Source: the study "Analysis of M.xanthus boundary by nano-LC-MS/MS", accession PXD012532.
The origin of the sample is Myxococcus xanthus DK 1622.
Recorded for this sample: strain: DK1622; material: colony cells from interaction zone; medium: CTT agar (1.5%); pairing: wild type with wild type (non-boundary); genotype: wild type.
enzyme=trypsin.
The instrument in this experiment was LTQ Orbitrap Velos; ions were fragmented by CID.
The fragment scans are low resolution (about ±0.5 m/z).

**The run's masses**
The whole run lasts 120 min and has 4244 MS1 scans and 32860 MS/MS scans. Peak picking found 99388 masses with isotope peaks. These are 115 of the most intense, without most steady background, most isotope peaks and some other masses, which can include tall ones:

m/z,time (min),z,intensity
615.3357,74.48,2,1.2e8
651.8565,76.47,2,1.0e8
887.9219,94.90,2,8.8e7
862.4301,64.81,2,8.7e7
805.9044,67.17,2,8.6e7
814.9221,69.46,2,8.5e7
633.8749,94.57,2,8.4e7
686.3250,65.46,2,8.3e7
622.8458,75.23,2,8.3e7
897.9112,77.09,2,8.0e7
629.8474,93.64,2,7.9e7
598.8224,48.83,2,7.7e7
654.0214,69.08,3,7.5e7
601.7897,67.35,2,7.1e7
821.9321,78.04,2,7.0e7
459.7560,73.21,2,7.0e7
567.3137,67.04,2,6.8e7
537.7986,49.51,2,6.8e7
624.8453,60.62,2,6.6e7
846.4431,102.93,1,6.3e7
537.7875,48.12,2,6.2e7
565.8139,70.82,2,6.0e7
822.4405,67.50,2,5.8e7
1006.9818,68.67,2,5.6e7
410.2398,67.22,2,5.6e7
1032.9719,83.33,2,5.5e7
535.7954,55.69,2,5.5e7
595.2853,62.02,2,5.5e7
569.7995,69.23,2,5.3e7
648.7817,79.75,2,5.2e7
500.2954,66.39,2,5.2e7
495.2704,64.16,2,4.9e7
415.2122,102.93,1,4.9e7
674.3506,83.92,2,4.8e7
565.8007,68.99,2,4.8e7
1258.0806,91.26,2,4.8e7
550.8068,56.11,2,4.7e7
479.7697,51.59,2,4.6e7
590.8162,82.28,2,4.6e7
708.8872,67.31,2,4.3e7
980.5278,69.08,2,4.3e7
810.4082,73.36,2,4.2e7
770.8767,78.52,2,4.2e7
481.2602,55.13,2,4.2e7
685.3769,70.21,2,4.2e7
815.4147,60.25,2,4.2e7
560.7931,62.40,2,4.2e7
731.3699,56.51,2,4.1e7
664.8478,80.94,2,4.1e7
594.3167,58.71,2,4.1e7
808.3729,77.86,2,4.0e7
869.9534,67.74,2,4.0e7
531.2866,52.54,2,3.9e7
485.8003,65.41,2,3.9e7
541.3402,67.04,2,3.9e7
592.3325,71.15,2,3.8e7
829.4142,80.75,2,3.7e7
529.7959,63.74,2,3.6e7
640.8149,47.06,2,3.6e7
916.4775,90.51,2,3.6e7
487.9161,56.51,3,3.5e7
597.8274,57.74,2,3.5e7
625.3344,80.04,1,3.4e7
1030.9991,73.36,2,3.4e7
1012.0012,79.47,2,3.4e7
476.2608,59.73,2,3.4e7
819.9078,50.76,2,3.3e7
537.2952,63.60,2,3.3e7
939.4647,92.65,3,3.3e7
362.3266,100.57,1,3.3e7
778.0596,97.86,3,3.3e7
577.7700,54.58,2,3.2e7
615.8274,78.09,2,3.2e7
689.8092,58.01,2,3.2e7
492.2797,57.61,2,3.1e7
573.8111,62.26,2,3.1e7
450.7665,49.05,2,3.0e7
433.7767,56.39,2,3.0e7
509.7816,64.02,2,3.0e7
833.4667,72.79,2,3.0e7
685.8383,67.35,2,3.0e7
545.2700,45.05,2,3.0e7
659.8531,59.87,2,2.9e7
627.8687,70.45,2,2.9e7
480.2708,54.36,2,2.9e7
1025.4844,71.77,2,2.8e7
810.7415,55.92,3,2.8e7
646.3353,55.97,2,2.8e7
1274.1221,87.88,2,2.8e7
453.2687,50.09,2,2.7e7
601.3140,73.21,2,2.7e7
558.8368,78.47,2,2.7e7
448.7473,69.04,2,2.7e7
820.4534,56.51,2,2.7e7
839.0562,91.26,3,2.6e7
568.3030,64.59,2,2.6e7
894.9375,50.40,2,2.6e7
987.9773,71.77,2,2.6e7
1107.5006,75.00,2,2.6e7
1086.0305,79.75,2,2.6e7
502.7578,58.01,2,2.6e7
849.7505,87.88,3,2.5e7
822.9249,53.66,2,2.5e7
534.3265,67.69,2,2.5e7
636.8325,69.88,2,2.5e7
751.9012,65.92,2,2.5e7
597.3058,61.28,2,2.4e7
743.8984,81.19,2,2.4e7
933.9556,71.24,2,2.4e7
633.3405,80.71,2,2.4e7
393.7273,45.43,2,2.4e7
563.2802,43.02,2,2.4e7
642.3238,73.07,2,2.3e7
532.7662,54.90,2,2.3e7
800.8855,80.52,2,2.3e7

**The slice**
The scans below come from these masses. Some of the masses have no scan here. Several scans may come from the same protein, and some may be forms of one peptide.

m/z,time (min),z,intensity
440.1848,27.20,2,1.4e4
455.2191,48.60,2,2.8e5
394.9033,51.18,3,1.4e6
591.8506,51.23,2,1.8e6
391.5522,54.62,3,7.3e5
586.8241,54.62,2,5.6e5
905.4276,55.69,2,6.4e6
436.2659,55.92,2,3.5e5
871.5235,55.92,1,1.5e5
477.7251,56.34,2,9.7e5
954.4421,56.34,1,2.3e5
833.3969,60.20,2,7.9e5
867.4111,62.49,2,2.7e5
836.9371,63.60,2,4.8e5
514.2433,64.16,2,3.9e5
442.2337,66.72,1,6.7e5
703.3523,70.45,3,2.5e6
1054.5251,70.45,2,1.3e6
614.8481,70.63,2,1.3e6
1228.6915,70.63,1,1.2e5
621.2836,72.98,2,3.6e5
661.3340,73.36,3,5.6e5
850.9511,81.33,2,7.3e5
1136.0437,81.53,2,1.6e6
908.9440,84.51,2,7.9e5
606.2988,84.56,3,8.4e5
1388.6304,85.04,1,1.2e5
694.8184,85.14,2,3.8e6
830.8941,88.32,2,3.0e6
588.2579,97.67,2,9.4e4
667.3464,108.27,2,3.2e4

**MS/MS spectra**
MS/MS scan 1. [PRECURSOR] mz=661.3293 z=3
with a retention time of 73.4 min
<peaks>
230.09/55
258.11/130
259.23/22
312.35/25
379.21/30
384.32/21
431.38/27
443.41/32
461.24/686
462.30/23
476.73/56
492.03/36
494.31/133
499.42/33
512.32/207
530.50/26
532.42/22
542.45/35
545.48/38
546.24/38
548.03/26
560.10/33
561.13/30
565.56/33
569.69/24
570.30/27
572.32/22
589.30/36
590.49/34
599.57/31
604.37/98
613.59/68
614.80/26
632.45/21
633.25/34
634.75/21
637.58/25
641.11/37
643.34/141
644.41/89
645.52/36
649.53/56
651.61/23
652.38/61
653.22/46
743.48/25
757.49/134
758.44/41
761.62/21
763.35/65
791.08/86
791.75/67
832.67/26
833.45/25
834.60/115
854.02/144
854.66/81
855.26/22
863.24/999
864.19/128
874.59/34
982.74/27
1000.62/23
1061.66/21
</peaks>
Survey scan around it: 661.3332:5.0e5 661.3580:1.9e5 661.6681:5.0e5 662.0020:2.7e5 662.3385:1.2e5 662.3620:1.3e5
Possible identities:
* AWGSGGTVHFPQPDGTLVR	0.99
Source protein: Uncharacterized protein (MXAN_6751, Q1CXK5)
Identified fragments: y5 = 545.48 | y7 +PD = 757.49 | y10 2+ +FPQ = 565.56 | y15 2+ = 791.08 | y16 2+ +S = 834.60 | y17 2+ +G = 863.24 | b2 +AW = 258.11 | b10 = 1000.62 | y6-NH3 = 643.34 | y17-H2O 2+ = 854.02 | b12-H2O 2+ = 604.37 | y7 M+1 = 758.44

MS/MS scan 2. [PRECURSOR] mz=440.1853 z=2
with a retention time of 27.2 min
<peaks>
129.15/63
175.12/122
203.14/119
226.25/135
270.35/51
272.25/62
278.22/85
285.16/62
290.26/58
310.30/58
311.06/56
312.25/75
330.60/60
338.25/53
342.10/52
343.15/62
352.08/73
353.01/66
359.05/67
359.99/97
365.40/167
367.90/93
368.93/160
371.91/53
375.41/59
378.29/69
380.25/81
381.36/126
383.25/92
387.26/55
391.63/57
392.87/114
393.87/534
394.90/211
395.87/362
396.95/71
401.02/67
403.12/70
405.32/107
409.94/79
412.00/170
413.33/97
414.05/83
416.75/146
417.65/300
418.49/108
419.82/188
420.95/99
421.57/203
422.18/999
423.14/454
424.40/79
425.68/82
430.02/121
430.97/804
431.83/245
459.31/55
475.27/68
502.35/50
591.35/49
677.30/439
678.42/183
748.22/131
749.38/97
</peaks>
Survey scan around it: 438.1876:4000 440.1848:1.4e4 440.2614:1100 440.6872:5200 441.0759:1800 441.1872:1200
Possible identities:
* MASDDANR	0.99
Source protein: Uncharacterized protein (MXAN_6751, Q1CXK5)
Identified fragments: y4 = 475.27 | y6 +SD = 677.30 | y7 +A = 748.22 | b2 +MA = 203.14 | b3 +S = 290.26 | b6 +DDA = 591.35 | y3-NH3 = 343.15 | y1 or a2 = 175.12 | precursor-H2O 2+ = 430.97 | y6 M+1 = 678.42

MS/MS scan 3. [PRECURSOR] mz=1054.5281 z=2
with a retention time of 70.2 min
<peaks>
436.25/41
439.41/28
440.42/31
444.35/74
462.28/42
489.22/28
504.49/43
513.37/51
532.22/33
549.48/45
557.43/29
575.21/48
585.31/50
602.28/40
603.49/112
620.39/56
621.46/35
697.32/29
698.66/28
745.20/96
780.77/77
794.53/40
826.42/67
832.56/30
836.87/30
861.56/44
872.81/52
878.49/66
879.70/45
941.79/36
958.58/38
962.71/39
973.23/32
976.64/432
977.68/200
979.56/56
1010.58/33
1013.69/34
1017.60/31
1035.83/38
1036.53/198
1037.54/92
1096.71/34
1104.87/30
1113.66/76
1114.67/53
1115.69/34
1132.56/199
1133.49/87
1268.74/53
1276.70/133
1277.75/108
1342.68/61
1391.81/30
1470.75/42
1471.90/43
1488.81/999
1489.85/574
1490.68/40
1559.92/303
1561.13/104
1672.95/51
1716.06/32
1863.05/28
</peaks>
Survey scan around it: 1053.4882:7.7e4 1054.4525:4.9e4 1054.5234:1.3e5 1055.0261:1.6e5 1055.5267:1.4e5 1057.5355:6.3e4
Possible identities:
* YSNALAPDYHPAGGSLTFVK	0.99
Source protein: Uncharacterized protein (MXAN_6751, Q1CXK5)
Identified fragments: y10 = 976.64 | y11 +H = 1113.66 | y11 2+ = 557.43 | y12 +Y = 1276.70 | y13 +D = 1391.81 | y14 +P = 1488.81 | y14 2+ = 745.20 | y15 +A = 1559.92 | y16 +L = 1672.95 | b4 = 436.25 | b6 +LA = 620.39 | b8 +PD = 832.56 | b10 +YH = 1132.56 | b18 = 1863.05 | y9-H2O = 861.56 | y10-H2O = 958.58 | y11-NH3 = 1096.71 | y14-H2O = 1470.75 | b5-NH3 = 532.22 | b6-H2O = 602.28 | b6-NH3 = 603.49 | y10 M+1 = 977.68 | b10 M+1 = 1133.49 | y12 M+1 = 1277.75 | y14 M+1 = 1489.85

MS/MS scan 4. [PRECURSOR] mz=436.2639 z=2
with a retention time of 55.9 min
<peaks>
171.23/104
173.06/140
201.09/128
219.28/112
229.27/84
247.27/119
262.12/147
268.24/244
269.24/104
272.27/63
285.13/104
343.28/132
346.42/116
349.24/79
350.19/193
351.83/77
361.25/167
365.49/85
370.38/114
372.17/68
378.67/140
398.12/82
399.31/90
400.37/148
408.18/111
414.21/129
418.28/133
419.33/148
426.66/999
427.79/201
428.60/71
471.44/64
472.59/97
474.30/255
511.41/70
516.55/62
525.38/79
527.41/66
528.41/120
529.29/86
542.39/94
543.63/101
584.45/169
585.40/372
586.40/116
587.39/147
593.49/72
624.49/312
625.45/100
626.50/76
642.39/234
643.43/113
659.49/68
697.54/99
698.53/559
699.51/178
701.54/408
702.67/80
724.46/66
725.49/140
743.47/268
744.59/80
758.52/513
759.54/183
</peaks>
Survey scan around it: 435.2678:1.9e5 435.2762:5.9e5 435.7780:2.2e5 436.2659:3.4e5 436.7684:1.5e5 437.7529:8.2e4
Possible identities:
* IGNLLVDK	0.98
Source protein: Ribosomal silencing factor RsfS (rsfS, Q1DCX4)
Identified fragments: y2 +DK = 262.12 | y3 +V = 361.25 | y4 +L = 474.30 | y5 +L = 587.39 | y6 +N = 701.54 | y7 +G = 758.52 | b2 +IG = 171.23 | b3 +N = 285.13 | b5 +LL = 511.41 | b7 +VD = 725.49 | y3-H2O = 343.28 | b3-NH3 = 268.24 | b6-NH3 = 593.49 | y6 M+1 = 702.67 | y7 M+1 = 759.54

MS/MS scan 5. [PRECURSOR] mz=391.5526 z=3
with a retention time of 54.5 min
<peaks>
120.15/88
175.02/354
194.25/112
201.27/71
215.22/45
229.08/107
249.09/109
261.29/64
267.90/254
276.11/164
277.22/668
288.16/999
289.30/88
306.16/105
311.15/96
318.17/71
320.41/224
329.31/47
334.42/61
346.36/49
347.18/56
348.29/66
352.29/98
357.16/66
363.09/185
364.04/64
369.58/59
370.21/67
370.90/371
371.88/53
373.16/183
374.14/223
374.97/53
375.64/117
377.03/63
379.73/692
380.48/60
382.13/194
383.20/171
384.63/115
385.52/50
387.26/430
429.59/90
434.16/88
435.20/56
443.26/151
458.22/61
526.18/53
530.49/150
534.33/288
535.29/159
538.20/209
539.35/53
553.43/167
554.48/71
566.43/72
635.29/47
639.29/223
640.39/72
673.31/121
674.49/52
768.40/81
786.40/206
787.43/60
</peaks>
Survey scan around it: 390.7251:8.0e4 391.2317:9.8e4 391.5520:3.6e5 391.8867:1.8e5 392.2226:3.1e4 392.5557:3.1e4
Possible identities:
* LTHGETFVLR	0.99
Source protein: Uncharacterized protein (MXAN_6751, Q1CXK5)
Identified fragments: y1 +R = 175.02 | y2 +L = 288.16 | y3 +V = 387.26 | y3 2+ = 194.25 | y4 +F = 534.33 | y4 2+ = 267.90 | y5 +T = 635.29 | y5 2+ = 318.17 | y9 2+ = 530.49 | b2 +LT = 215.22 | b3 +H = 352.29 | b5 +GE = 538.20 | b6 +T = 639.29 | b7 +F = 786.40 | b8 2+ +V = 443.26 | y3-NH3 = 370.21 | b6-H2O 2+ = 311.15 | b7-H2O = 768.40 | b7-H2O 2+ = 384.63 | b8-H2O 2+ = 434.16 | b6 2+ or y8 3+ = 320.41 | imm(F) = 120.15 | b5 M+1 = 539.35 | b6 M+1 = 640.39 | b7 M+1 = 787.43

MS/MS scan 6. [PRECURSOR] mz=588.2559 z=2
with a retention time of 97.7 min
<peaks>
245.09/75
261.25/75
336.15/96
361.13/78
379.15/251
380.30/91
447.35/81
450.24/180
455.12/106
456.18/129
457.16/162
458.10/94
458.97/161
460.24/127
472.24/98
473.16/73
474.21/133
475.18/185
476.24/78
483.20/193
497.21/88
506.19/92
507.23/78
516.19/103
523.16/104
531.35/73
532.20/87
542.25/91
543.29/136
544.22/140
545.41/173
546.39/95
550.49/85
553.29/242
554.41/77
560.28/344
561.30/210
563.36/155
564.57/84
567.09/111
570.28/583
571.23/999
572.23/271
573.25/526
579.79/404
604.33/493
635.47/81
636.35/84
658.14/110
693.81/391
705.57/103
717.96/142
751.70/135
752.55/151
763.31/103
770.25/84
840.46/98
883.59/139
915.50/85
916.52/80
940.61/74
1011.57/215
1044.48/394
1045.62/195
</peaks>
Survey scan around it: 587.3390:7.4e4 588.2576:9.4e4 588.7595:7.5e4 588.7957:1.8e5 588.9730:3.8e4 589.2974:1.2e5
Possible identities:
* FGMFGPDYEL	0.70
* none of these	0.30
Source protein: Uncharacterized protein (MXAN_6751, Q1CXK5), if the peptide is right
Identified fragments: y2 +EL = 261.25 | y5 +PDY = 636.35 | y7 +FG = 840.46 | b3 +FGM = 336.15 | b4 +F = 483.20 | b7 +GPD = 752.55 | b8 +Y = 915.50 | b9 +E = 1044.48 | b9 M+1 = 1045.62

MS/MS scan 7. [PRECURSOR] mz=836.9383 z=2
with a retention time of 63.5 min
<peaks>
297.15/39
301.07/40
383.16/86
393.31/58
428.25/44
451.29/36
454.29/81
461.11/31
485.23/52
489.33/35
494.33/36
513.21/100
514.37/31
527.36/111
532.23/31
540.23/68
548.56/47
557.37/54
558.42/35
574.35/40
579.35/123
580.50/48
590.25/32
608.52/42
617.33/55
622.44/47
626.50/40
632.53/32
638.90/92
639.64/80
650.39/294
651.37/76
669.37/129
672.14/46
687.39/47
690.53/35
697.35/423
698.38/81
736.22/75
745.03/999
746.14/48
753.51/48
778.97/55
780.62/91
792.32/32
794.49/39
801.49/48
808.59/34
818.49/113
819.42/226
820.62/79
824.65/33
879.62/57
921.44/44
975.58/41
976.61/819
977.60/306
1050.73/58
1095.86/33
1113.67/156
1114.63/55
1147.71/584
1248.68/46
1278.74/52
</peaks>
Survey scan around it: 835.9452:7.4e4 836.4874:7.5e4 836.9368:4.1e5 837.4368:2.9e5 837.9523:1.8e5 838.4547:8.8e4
Compared with scan 3, the neutral mass is about 435.18 Da lighter. Shared peaks include scan 3's y10, y11, y11 2+ and y14 2+. Shifted by that mass: that scan's b10 to 697.35 (b6 here).
Possible identities:
* LAPDYHPAGGSLTFVK	0.99
Source protein: Uncharacterized protein (MXAN_6751, Q1CXK5)
Identified fragments: y3 +FVK = 393.31 | y4 +T = 494.33 | y8 = 808.59 | y9 +A = 879.62 | y10 +P = 976.61 | y11 +H = 1113.67 | y11 2+ = 557.37 | y12 2+ +Y = 638.90 | y14 2+ +PD = 745.03 | y15 2+ +A = 780.62 | b6 = 697.35 | b7 +P = 794.49 | a5 = 532.23 | a6 = 669.37 | b6 M+1 = 698.38 | y10 M+1 = 977.60 | y11 M+1 = 1114.63

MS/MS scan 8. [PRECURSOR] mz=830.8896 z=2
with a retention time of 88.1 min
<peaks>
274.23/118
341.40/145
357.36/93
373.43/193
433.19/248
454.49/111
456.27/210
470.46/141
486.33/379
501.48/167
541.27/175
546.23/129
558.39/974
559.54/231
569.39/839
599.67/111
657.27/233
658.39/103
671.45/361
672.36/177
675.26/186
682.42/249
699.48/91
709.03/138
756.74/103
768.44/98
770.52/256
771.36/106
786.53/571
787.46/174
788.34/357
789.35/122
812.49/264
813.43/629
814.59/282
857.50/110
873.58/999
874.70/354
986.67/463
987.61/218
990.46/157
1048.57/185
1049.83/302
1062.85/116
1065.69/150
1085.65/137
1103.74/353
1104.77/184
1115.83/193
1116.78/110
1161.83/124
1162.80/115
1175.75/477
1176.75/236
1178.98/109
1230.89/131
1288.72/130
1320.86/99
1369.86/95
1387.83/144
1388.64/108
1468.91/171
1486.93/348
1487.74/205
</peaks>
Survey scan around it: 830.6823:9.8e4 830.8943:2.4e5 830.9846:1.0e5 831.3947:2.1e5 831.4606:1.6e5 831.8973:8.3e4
Possible identities:
* EDWDELSDLGQVVR	0.99
Source protein: Uncharacterized protein (MXAN_6751, Q1CXK5)
Identified fragments: y2 +VR = 274.23 | y3 +V = 373.43 | y4 +Q = 501.48 | y5 +G = 558.39 | y6 +L = 671.45 | y7 +D = 786.53 | y8 +S = 873.58 | y9 +L = 986.67 | y10 +E = 1115.83 | y12 2+ +WD = 709.03 | b4 = 546.23 | b5 +E = 675.26 | b6 +L = 788.34 | b8 +SD = 990.46 | b9 +L = 1103.74 | b11 +GQ = 1288.72 | b12 +V = 1387.83 | b13 +V = 1486.93 | b5-H2O = 657.27 | b7-H2O = 857.50 | y5 M+1 = 559.54 | b5-H2O M+1 = 658.39 | y6 M+1 = 672.36 | y7 M+1 = 787.46 | b6 M+1 = 789.35 | y8 M+1 = 874.70 | y9 M+1 = 987.61 | b9 M+1 = 1104.77 | y10 M+1 = 1116.78 | b12 M+1 = 1388.64 | b13 M+1 = 1487.74

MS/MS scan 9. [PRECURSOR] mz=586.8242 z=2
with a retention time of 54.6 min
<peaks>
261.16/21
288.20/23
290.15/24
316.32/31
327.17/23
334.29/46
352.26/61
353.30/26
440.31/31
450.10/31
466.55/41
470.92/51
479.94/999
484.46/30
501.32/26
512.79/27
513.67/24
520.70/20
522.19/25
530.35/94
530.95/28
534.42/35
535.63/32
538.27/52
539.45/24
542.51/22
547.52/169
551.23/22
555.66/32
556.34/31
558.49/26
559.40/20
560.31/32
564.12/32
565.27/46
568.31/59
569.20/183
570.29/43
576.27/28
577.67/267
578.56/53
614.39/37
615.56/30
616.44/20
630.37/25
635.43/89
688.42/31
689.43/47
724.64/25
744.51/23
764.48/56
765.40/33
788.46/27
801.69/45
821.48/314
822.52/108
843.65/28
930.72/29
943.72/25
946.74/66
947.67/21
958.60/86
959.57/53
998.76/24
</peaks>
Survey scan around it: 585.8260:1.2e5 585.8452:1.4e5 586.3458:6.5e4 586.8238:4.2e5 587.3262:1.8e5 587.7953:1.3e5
The same neutral mass as scan 5, at another charge and at about the same time. Shared peaks include scan 5's b3, b5, y2, y4, y5 and y9 2+.
Possible identities:
* LTHGETFVLR	0.99
Source protein: Uncharacterized protein (MXAN_6751, Q1CXK5)
Identified fragments: y2 +LR = 288.20 | y4 +FV = 534.42 | y5 +T = 635.43 | y6 +E = 764.48 | y7 +G = 821.48 | y8 +H = 958.60 | y8 2+ = 479.94 | y9 2+ +T = 530.35 | b3 +LTH = 352.26 | b5 +GE = 538.27 | b3-H2O = 334.29 | precursor-H2O 2+ = 577.67 | b5 M+1 = 539.45 | y6 M+1 = 765.40 | y7 M+1 = 822.52 | y8 M+1 = 959.57

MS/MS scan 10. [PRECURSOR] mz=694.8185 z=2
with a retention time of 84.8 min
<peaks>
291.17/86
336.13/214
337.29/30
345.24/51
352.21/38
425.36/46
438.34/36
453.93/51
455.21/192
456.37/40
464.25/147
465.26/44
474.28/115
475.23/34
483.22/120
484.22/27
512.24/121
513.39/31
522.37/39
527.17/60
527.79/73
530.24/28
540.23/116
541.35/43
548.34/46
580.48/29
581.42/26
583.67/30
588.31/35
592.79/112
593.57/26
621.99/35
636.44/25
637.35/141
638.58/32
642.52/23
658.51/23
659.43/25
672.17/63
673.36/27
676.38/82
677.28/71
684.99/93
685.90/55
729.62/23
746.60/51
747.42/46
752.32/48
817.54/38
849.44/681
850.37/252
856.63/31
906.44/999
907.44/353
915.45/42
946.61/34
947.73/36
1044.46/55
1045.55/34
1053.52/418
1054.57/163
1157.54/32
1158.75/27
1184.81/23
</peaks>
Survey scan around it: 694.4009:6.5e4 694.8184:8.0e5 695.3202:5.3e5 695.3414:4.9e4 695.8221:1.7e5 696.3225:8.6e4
Possible identities:
* FGMFGPDYELGR	0.99
Source protein: Uncharacterized protein (MXAN_6751, Q1CXK5)
Identified fragments: y3 +LGR = 345.24 | y4 +E = 474.28 | y5 +Y = 637.35 | y7 +PD = 849.44 | y7 2+ = 425.36 | y8 +G = 906.44 | y9 +F = 1053.52 | y10 2+ +M = 592.79 | b3 +FGM = 336.13 | b4 +F = 483.22 | b5 +G = 540.23 | b8 +PDY = 915.45 | b9 +E = 1044.46 | b10 +L = 1157.54 | b5-H2O = 522.37 | a4 = 455.21 | a5 = 512.24 | y4 M+1 = 475.23 | b4 M+1 = 484.22 | b5 M+1 = 541.35 | y7 M+1 = 850.37 | y8 M+1 = 907.44 | b9 M+1 = 1045.55 | y9 M+1 = 1054.57

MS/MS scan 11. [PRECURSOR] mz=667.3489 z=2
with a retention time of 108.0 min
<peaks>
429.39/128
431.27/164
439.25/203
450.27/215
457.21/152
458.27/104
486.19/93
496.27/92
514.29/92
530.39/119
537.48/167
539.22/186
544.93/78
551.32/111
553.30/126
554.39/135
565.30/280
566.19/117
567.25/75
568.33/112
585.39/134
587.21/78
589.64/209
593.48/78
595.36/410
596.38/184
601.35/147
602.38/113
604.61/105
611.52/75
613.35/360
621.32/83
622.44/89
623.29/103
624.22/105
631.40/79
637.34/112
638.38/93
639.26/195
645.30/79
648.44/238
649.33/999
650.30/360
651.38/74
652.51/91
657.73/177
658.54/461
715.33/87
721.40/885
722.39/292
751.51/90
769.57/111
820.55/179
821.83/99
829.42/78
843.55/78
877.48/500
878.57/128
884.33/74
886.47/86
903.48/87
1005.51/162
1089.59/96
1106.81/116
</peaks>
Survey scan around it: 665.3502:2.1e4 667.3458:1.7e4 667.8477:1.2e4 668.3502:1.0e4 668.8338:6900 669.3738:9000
Possible identities:
* GVTAGAGVGVDFQR	0.99
Source protein: Uncharacterized protein (MXAN_6751, Q1CXK5)
Identified fragments: y3 +FQR = 450.27 | y4 +D = 565.30 | y6 +GV = 721.40 | y7 +V = 820.55 | y8 +G = 877.48 | y10 +GA = 1005.51 | b6 = 457.21 | b7 +G = 514.29 | b8 +V = 613.35 | b10 +GV = 769.57 | b11 +D = 884.33 | b6-H2O = 439.25 | b7-H2O = 496.27 | b8-H2O = 595.36 | b10-H2O = 751.51 | precursor-H2O 2+ = 658.54 | y4 M+1 = 566.19 | b8-H2O M+1 = 596.38 | y6 M+1 = 722.39 | y8 M+1 = 878.57

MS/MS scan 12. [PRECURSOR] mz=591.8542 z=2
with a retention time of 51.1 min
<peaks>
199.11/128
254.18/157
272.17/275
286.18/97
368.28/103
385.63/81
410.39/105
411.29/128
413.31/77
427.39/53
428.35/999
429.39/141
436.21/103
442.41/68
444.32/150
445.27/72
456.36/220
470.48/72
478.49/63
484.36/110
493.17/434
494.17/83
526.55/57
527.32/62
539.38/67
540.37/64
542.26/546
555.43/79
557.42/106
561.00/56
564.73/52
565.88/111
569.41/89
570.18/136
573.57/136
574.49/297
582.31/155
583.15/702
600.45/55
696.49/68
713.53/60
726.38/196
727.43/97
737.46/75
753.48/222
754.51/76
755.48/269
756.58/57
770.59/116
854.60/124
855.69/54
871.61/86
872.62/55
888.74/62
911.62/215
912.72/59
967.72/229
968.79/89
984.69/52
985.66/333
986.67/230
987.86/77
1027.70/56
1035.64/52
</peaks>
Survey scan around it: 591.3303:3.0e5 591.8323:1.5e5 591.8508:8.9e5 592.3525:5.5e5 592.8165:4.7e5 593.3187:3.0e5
Possible identities:
* VVLTGLGDRPR	0.99
Source protein: Uncharacterized protein (MXAN_6751, Q1CXK5)
Identified fragments: y2 +PR = 272.17 | y3 +R = 428.35 | y5 +GD = 600.45 | y6 +L = 713.53 | y7 +G = 770.59 | y8 +T = 871.61 | y8 2+ = 436.21 | y9 +L = 984.69 | y9 2+ = 493.17 | y10 2+ +V = 542.26 | b2 +VV = 199.11 | b4 +LT = 413.31 | b5 +G = 470.48 | b8 +LGD = 755.48 | b9 +R = 911.62 | b9 2+ = 456.36 | y2-H2O = 254.18 | y3-H2O = 410.39 | y3-NH3 = 411.29 | y5-H2O = 582.31 | y6-NH3 = 696.49 | y7-NH3 = 753.48 | b8-H2O = 737.46 | a5 = 442.41 | a6 = 555.43 | precursor-H2O 2+ = 583.15 | y3 M+1 = 429.39 | y7-NH3 M+1 = 754.51 | b8 M+1 = 756.58 | y8 M+1 = 872.62 | b9 M+1 = 912.72

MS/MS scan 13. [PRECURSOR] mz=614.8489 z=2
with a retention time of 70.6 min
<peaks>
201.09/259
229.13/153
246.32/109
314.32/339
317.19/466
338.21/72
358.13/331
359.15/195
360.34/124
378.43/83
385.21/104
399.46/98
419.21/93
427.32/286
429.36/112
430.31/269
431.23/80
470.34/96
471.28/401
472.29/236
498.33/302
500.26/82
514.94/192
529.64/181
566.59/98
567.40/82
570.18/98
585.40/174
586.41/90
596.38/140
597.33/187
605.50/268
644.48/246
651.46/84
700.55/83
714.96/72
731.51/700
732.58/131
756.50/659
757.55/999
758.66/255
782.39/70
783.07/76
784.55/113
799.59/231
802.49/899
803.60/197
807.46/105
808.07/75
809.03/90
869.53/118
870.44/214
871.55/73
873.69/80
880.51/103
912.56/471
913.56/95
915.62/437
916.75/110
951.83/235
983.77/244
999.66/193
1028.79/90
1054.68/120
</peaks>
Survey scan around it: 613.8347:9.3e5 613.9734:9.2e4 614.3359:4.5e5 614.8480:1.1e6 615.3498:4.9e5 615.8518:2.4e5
Possible identities:
* AEILASDVLAAR	0.99
Source protein: Uncharacterized protein (MXAN_6751, Q1CXK5)
Identified fragments: y2 +AR = 246.32 | y3 +A = 317.19 | y4 +L = 430.31 | y6 +DV = 644.48 | y7 +S = 731.51 | y8 +A = 802.49 | y9 +L = 915.62 | y10 +I = 1028.79 | y10 2+ = 514.94 | b2 +AE = 201.09 | b3 +I = 314.32 | b4 +L = 427.32 | b5 +A = 498.33 | b6 +S = 585.40 | b7 +D = 700.55 | b8 +V = 799.59 | b9 +L = 912.56 | b11 +AA = 1054.68 | b8-NH3 = 782.39 | a5 = 470.34 | y4 M+1 = 431.23 | b6 M+1 = 586.41 | y7 M+1 = 732.58 | y8 M+1 = 803.60 | b9 M+1 = 913.56 | y9 M+1 = 916.75

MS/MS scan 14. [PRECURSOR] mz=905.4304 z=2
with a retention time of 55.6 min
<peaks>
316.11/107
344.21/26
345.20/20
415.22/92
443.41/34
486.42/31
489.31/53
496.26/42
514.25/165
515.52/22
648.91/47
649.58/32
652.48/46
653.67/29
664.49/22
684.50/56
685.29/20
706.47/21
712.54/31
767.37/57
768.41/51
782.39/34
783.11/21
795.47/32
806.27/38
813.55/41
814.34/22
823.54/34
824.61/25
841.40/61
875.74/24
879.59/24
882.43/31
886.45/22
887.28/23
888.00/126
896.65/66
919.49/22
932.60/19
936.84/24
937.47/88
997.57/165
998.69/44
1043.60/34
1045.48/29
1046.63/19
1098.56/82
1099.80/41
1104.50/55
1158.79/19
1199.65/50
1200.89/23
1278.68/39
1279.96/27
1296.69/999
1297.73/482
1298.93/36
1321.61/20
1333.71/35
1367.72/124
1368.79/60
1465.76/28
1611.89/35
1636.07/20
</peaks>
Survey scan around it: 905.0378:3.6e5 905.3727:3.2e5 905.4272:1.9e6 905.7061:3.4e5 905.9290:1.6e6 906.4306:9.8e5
Possible identities:
* VVDEAPTTTEDYSGGLR	0.50
* VVDEAPTTTEDYSGGIR	0.50
Mass alone cannot separate the I and L versions.
Source protein: Uncharacterized protein (MXAN_6751, Q1CXK5)
Identified fragments under the best match: y5 = 489.31 | y6 +Y = 652.48 | y7 +D = 767.37 | y9 +TE = 997.57 | y10 +T = 1098.56 | y11 +T = 1199.65 | y12 +P = 1296.69 | y12 2+ = 648.91 | y13 +A = 1367.72 | y15 +DE = 1611.89 | b4 = 443.41 | b5 +A = 514.25 | b7 +PT = 712.54 | b8 +T = 813.55 | b10 +TE = 1043.60 | b12 +DY = 1321.61 | b14 +SG = 1465.76 | y12-H2O = 1278.68 | b5-H2O = 496.26 | b8-H2O = 795.47 | a4 = 415.22 | a5 = 486.42 | y9 M+1 = 998.69 | y12 M+1 = 1297.73 | y13 M+1 = 1368.79

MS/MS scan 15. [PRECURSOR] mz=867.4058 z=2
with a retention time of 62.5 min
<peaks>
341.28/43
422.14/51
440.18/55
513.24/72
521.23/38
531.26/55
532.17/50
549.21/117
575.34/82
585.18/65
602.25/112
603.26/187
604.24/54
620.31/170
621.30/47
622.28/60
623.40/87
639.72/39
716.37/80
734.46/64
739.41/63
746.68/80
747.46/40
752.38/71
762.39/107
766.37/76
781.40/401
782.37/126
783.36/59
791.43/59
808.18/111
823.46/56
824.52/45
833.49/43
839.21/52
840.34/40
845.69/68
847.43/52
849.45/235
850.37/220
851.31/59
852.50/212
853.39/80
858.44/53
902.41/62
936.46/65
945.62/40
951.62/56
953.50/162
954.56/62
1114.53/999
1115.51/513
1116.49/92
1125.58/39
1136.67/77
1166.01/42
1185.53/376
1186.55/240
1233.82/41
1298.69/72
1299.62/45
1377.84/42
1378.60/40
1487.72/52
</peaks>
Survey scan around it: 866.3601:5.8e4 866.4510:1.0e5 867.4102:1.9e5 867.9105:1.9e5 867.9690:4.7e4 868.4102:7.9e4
Compared with scan 3, this peptide measures about 374.24 Da lighter. The peaks in common include scan 3's b6. Moved by the same mass: that scan's y11 to 739.41 (y8 here), y12 to 902.41 (y9 here), y14 to 1114.53 (y11 here), y15 to 1185.53 (y12 here), y16 to 1298.69 (y13 here).
Possible identities:
* YSNALAPDYHPAGGSLT	0.90
Source protein: Uncharacterized protein (MXAN_6751, Q1CXK5)
Identified fragments: y8 = 739.41 | y9 +Y = 902.41 | y11 +PD = 1114.53 | y12 +A = 1185.53 | y13 +L = 1298.69 | b5 = 549.21 | b6 +A = 620.31 | b16 2+ = 808.18 | b5-H2O = 531.26 | b6-NH3 = 603.26 | a5 = 521.23 | b6-H2O or y7 = 602.25 | precursor-H2O 2+ = 858.44 | b6-NH3 M+1 = 604.24 | b6 M+1 = 621.30 | y11 M+1 = 1115.51 | y12 M+1 = 1186.55 | y13 M+1 = 1299.62

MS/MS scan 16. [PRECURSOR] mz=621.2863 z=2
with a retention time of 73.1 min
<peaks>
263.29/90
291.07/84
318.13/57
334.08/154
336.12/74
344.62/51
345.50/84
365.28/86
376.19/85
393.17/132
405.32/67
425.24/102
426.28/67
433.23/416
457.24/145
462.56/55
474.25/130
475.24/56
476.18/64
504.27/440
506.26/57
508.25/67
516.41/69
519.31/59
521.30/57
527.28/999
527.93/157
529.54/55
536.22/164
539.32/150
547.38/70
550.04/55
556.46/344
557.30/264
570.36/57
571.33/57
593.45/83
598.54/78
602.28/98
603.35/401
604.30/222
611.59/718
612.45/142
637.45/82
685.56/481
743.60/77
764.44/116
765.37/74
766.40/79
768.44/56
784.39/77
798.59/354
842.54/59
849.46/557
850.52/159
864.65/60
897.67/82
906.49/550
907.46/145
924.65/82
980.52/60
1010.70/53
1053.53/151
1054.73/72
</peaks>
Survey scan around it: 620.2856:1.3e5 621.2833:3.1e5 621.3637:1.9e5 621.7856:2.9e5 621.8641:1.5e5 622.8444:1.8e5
Relative to scan 10, the neutral mass is about 147.06 Da lighter. Recurring here: that scan's y4, y5, y7, y7 2+, y8 and y9. Shifted by that mass: scan 10's b4 to 336.12 (b3 here), b5 to 393.17 (b4 here), b8 to 768.44 (b7 here).
Possible identities:
* GMFGPDYELGR	0.99
Source protein: Uncharacterized protein (MXAN_6751, Q1CXK5)
Identified fragments: y4 = 474.25 | y5 +Y = 637.45 | y7 +PD = 849.46 | y7 2+ = 425.24 | y8 +G = 906.49 | y9 +F = 1053.53 | y9 2+ = 527.28 | b3 +GMF = 336.12 | b4 +G = 393.17 | b7 +PDY = 768.44 | y4-NH3 = 457.24 | b3-H2O = 318.13 | a4 = 365.28 | y4 M+1 = 475.24 | y7 M+1 = 850.52 | y8 M+1 = 907.46 | y9 M+1 = 1054.73

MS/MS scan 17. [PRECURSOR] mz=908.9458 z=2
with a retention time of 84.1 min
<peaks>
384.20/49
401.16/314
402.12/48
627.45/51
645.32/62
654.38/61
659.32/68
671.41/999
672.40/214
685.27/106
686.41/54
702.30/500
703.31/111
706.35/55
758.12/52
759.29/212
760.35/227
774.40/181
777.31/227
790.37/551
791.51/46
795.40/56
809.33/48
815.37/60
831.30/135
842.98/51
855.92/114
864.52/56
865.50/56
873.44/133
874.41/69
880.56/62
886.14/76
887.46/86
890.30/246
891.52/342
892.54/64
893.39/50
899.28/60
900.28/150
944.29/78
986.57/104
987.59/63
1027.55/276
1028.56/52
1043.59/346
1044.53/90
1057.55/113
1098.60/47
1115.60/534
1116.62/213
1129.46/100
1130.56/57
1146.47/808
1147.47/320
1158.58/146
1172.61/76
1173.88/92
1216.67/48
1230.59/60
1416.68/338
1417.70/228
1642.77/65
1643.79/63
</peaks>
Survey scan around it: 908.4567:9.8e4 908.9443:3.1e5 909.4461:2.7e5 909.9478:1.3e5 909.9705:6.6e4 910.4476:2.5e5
Against scan 8, the neutral mass is about 156.11 Da heavier. The peaks in common include that scan's y6, y8, y9 and y10. Shifted by that mass: scan 8's b4 to 702.30 (b5 here), b5 to 831.30 (b6 here), b6 to 944.29 (b7 here), b8 to 1146.47 (b9 here).
Possible identities:
* REDWDELSDLGQVVR	0.99
Source protein: Uncharacterized protein (MXAN_6751, Q1CXK5)
Identified fragments: y6 = 671.41 | y8 +SD = 873.44 | y9 +L = 986.57 | y10 +E = 1115.60 | y11 +D = 1230.59 | y12 +W = 1416.68 | b3 +RED = 401.16 | b5 +WD = 702.30 | b6 +E = 831.30 | b7 +L = 944.29 | b9 +SD = 1146.47 | y6-NH3 = 654.38 | y10-NH3 = 1098.60 | b3-NH3 = 384.20 | b5-NH3 = 685.27 | b9-NH3 = 1129.46 | b3 M+1 = 402.12 | y6 M+1 = 672.40 | b5-NH3 M+1 = 686.41 | b5 M+1 = 703.31 | y8 M+1 = 874.41 | y9 M+1 = 987.59 | y10 M+1 = 1116.62 | b9-NH3 M+1 = 1130.56 | b9 M+1 = 1147.47 | y12 M+1 = 1417.70

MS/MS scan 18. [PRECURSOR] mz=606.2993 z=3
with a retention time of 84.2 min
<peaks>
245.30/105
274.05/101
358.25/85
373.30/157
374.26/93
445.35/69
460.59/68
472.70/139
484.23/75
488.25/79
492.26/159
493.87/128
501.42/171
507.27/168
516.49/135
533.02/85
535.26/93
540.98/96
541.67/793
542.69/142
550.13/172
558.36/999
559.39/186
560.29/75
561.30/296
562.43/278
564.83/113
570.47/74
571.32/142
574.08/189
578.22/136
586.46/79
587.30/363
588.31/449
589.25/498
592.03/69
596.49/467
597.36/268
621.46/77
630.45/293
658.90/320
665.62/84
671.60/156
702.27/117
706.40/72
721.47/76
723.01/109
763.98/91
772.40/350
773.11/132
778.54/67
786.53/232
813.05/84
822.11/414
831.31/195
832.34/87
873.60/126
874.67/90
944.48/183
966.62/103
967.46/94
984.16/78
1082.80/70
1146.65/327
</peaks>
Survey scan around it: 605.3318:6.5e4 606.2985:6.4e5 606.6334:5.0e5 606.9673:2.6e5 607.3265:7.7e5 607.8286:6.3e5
The same neutral mass as scan 17, in a different charge state and at about the same time. Recurring here: scan 17's b5, b7, b9, y6 and y8.
Possible identities:
* REDWDELSDLGQVVR	0.99
Source protein: Uncharacterized protein (MXAN_6751, Q1CXK5)
Identified fragments: y3 +VVR = 373.30 | y4 +Q = 501.42 | y5 +G = 558.36 | y6 +L = 671.60 | y7 +D = 786.53 | y8 +S = 873.60 | y9 2+ +L = 493.87 | b4 = 587.30 | b5 +D = 702.27 | b7 +EL = 944.48 | b7 2+ = 472.70 | b8 2+ +S = 516.49 | b9 +D = 1146.65 | b9 2+ = 574.08 | b10 2+ +L = 630.45 | b11 2+ +G = 658.90 | b12 2+ +Q = 723.01 | b13 2+ +V = 772.40 | b14 2+ +V = 822.11 | b8-H2O 2+ = 507.27 | b9-H2O 2+ = 564.83 | b10-H2O 2+ = 621.46 | b14-H2O 2+ = 813.05 | b6 or y14 2+ = 831.31 | y5 M+1 = 559.39 | y8 M+1 = 874.67

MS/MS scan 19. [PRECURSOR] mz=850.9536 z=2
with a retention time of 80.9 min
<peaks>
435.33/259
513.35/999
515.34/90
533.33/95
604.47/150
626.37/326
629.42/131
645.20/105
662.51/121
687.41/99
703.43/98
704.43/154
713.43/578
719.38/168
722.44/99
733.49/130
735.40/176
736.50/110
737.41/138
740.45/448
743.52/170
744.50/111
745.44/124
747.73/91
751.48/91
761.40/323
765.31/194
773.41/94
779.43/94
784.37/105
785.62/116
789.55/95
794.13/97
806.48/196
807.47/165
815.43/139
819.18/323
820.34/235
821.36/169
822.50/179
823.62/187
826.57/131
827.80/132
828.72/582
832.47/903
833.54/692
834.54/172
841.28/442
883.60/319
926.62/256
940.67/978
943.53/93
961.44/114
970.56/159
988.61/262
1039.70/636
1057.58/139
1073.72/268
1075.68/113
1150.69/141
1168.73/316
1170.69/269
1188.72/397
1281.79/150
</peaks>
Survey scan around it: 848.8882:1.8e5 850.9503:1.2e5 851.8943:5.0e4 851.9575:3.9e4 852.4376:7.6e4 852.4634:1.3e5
Possible identities:
* FSGQLEVGGLSLPSGPR	0.99
Source protein: Uncharacterized protein (MXAN_6751, Q1CXK5)
Identified fragments: y5 = 513.35 | y6 +L = 626.37 | y7 +S = 713.43 | y8 +L = 826.57 | y9 +G = 883.60 | y10 +G = 940.67 | y11 +V = 1039.70 | y12 +E = 1168.73 | y13 +L = 1281.79 | b5 = 533.33 | b6 +E = 662.51 | b7 +V = 761.40 | b10 +GGL = 988.61 | b11 +S = 1075.68 | b12 +L = 1188.72 | y12-H2O = 1150.69 | b5-H2O = 515.34 | b7-H2O = 743.52 | b10-H2O = 970.56 | b11-H2O = 1057.58 | b12-H2O = 1170.69 | a7 = 733.49

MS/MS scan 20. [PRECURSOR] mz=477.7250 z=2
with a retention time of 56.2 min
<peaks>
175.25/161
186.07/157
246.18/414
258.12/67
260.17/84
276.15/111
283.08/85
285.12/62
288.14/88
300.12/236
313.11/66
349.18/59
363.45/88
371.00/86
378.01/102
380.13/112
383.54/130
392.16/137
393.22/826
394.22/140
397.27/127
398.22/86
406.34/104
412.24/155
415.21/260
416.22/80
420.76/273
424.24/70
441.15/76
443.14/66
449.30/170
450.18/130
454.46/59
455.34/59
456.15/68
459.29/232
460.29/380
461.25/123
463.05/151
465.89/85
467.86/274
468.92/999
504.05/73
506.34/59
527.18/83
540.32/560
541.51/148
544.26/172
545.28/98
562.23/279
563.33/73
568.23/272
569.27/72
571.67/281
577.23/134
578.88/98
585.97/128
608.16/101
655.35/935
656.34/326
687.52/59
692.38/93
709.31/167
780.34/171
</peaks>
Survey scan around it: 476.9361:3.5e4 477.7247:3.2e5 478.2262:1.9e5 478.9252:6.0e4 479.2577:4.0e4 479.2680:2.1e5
Possible identities:
* GGGQDFFAR	0.99
Source protein: Uncharacterized protein (MXAN_6751, Q1CXK5)
Identified fragments: y1 +R = 175.25 | y2 +A = 246.18 | y3 +F = 393.22 | y4 +F = 540.32 | y5 +D = 655.35 | y6 2+ +Q = 392.16 | y7 2+ +G = 420.76 | y8 2+ +G = 449.30 | b4 = 300.12 | b5 +D = 415.21 | b6 +F = 562.23 | b7 +F = 709.31 | b8 +A = 780.34 | b4-NH3 = 283.08 | b6-H2O = 544.26 | precursor-H2O 2+ = 468.92 | y3 M+1 = 394.22 | b5 M+1 = 416.22 | y4 M+1 = 541.51 | b6 M+1 = 563.33 | y5 M+1 = 656.34

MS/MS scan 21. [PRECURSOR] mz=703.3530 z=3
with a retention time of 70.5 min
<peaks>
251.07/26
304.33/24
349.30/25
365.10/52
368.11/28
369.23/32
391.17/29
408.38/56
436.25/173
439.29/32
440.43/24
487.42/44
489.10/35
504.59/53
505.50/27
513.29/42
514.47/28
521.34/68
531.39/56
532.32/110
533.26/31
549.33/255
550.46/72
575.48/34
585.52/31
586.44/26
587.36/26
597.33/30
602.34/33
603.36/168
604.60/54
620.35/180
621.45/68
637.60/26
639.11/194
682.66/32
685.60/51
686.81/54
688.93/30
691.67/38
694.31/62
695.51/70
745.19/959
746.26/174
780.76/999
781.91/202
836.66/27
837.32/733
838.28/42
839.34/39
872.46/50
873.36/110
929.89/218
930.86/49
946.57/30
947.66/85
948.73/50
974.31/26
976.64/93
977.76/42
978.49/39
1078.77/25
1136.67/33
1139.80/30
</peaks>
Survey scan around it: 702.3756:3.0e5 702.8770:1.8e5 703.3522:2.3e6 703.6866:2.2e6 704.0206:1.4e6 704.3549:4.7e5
Same neutral mass as scan 3, at another charge and at about the same time. The peaks in common include that scan's b4, b6, y10 and y14 2+.
Possible identities:
* YSNALAPDYHPAGGSLTFVK	0.99
Source protein: Uncharacterized protein (MXAN_6751, Q1CXK5)
Identified fragments: y10 = 976.64 | y12 2+ +YH = 639.11 | y14 2+ +PD = 745.19 | y15 2+ +A = 780.76 | y16 2+ +L = 837.32 | y17 2+ +A = 872.46 | y18 2+ +N = 929.89 | b2 +YS = 251.07 | b4 +NA = 436.25 | b5 +L = 549.33 | b6 +A = 620.35 | b5-H2O = 531.39 | b5-NH3 = 532.32 | b6-H2O = 602.34 | b6-NH3 = 603.36 | b9-NH3 = 978.49 | b5-NH3 M+1 = 533.26 | b5 M+1 = 550.46 | b6 M+1 = 621.45 | y10 M+1 = 977.76

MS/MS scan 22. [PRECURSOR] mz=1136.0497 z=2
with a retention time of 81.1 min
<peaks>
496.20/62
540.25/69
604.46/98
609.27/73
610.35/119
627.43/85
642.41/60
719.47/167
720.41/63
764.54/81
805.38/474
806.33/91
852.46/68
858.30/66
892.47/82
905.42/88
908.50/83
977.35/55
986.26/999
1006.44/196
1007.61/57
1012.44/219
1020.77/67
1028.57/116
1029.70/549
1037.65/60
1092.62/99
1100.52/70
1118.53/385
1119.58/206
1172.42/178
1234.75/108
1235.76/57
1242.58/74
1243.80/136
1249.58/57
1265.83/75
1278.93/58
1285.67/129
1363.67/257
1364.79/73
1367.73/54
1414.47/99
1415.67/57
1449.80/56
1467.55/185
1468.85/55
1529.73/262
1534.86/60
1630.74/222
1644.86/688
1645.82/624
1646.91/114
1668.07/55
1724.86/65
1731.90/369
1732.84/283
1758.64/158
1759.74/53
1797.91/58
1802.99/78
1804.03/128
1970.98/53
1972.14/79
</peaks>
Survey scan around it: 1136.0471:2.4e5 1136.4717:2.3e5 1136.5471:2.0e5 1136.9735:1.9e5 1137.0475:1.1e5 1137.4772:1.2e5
Possible identities:
* NVSPAASPALEDLTWDEQATR	0.99
Source protein: Lipoprotein (MXAN_7108, Q1CWK2)
Identified fragments: y5 = 604.46 | y6 +D = 719.47 | y7 +W = 905.42 | y8 +T = 1006.44 | y9 +L = 1119.58 | y10 +D = 1234.75 | y11 +E = 1363.67 | y14 +PAL = 1644.86 | y15 +S = 1731.90 | y16 +A = 1802.99 | y18 +PA = 1970.98 | y18 2+ = 986.26 | y19 2+ +S = 1029.70 | b6 = 540.25 | b7 +S = 627.43 | b10 +PAL = 908.50 | b11 +E = 1037.65 | b13 +DL = 1265.83 | y13-H2O = 1529.73 | b7-H2O = 609.27 | b7-NH3 = 610.35 | b15-H2O = 1534.86 | y6 M+1 = 720.41 | y8 M+1 = 1007.61 | y10 M+1 = 1235.76 | y11 M+1 = 1364.79 | y14 M+1 = 1645.82 | y15 M+1 = 1732.84 | y18 M+1 = 1972.14

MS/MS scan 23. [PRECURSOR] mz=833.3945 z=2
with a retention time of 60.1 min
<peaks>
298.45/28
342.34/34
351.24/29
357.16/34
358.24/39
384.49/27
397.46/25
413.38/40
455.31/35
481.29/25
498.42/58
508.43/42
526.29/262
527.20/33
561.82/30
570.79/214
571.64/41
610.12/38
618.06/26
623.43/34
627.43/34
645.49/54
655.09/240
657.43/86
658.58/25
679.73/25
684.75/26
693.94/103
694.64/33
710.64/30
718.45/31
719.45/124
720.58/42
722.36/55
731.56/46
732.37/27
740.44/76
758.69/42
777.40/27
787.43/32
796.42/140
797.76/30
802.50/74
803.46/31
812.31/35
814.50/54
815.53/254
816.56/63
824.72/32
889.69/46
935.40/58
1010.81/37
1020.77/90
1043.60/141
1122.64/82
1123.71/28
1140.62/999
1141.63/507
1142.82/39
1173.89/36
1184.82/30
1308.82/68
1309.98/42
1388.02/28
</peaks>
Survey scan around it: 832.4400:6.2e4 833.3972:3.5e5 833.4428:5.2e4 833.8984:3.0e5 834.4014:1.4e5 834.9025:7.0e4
Possible identities:
* LDEPAPPGSAHTGGVGFG	0.99
Source protein: Uncharacterized protein (MXAN_6751, Q1CXK5)
Identified fragments: y8 = 731.56 | y9 +A = 802.50 | y12 +PGS = 1043.60 | y13 +P = 1140.62 | y13 2+ = 570.79 | y15 +PA = 1308.82 | y15 2+ = 655.09 | y16 2+ +E = 719.45 | b3 +LDE = 358.24 | b4 +P = 455.31 | b5 +A = 526.29 | b6 +P = 623.43 | b8 +PG = 777.40 | b10 +SA = 935.40 | b15 2+ = 693.94 | y13-H2O = 1122.64 | b5-H2O = 508.43 | a5 = 498.42 | b5 M+1 = 527.20 | y8 M+1 = 732.37 | y9 M+1 = 803.46 | y13-H2O M+1 = 1123.71 | y13 M+1 = 1141.63 | y15 M+1 = 1309.98

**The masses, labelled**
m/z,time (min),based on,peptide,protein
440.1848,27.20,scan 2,MASDDANR,Uncharacterized protein (Q1CXK5)
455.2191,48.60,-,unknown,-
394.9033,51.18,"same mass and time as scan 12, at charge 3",VVLTGLGDRPR,Uncharacterized protein (Q1CXK5)
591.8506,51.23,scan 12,VVLTGLGDRPR,Uncharacterized protein (Q1CXK5)
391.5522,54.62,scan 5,LTHGETFVLR,Uncharacterized protein (Q1CXK5)
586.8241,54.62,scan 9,LTHGETFVLR,Uncharacterized protein (Q1CXK5)
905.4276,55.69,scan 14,VVDEAPTTTEDYSGGLR (I or L uncertain),Uncharacterized protein (Q1CXK5)
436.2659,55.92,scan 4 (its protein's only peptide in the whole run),IGNLLVDK,rsfS (rests on one peptide)
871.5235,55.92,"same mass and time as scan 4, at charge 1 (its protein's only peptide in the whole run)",IGNLLVDK,rsfS (rests on one peptide)
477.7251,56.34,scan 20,GGGQDFFAR,Uncharacterized protein (Q1CXK5)
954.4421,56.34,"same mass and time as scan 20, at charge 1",GGGQDFFAR,Uncharacterized protein (Q1CXK5)
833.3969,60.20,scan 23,LDEPAPPGSAHTGGVGFG,Uncharacterized protein (Q1CXK5)
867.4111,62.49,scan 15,YSNALAPDYHPAGGSLT,Uncharacterized protein (Q1CXK5)
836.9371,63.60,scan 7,LAPDYHPAGGSLTFVK,Uncharacterized protein (Q1CXK5)
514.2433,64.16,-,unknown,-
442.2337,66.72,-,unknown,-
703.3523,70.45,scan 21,YSNALAPDYHPAGGSLTFVK,Uncharacterized protein (Q1CXK5)
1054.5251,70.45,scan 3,YSNALAPDYHPAGGSLTFVK,Uncharacterized protein (Q1CXK5)
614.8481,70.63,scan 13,AEILASDVLAAR,Uncharacterized protein (Q1CXK5)
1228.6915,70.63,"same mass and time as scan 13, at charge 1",AEILASDVLAAR,Uncharacterized protein (Q1CXK5)
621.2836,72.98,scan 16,GMFGPDYELGR,Uncharacterized protein (Q1CXK5)
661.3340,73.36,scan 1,AWGSGGTVHFPQPDGTLVR,Uncharacterized protein (Q1CXK5)
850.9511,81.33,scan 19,FSGQLEVGGLSLPSGPR,Uncharacterized protein (Q1CXK5)
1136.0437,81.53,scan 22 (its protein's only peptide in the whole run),NVSPAASPALEDLTWDEQATR,Lipoprotein (Q1CWK2) (rests on one peptide)
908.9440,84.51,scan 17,REDWDELSDLGQVVR,Uncharacterized protein (Q1CXK5)
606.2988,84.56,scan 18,REDWDELSDLGQVVR,Uncharacterized protein (Q1CXK5)
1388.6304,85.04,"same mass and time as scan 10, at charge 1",FGMFGPDYELGR,Uncharacterized protein (Q1CXK5)
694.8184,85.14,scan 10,FGMFGPDYELGR,Uncharacterized protein (Q1CXK5)
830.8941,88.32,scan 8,EDWDELSDLGQVVR,Uncharacterized protein (Q1CXK5)
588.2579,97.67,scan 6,FGMFGPDYEL (uncertain),"Uncharacterized protein (Q1CXK5), if the peptide is right"
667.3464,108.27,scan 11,GVTAGAGVGVDFQR,Uncharacterized protein (Q1CXK5)

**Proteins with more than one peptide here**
- Scans 1, 2, 3, 5, 7, 8, 9, 10, 11, 12, 13, 14, 15, 16, 17, 18, 19, 20, 21 and 23: 17 peptides of Uncharacterized protein (MXAN_6751, Q1CXK5). These scans cover residues 47-90, 97-106, 115-146, 178-197, 202-213, 226-233, 327-338, 411-421 and 438-470 of its 470 residues. Scan 6 may belong here too.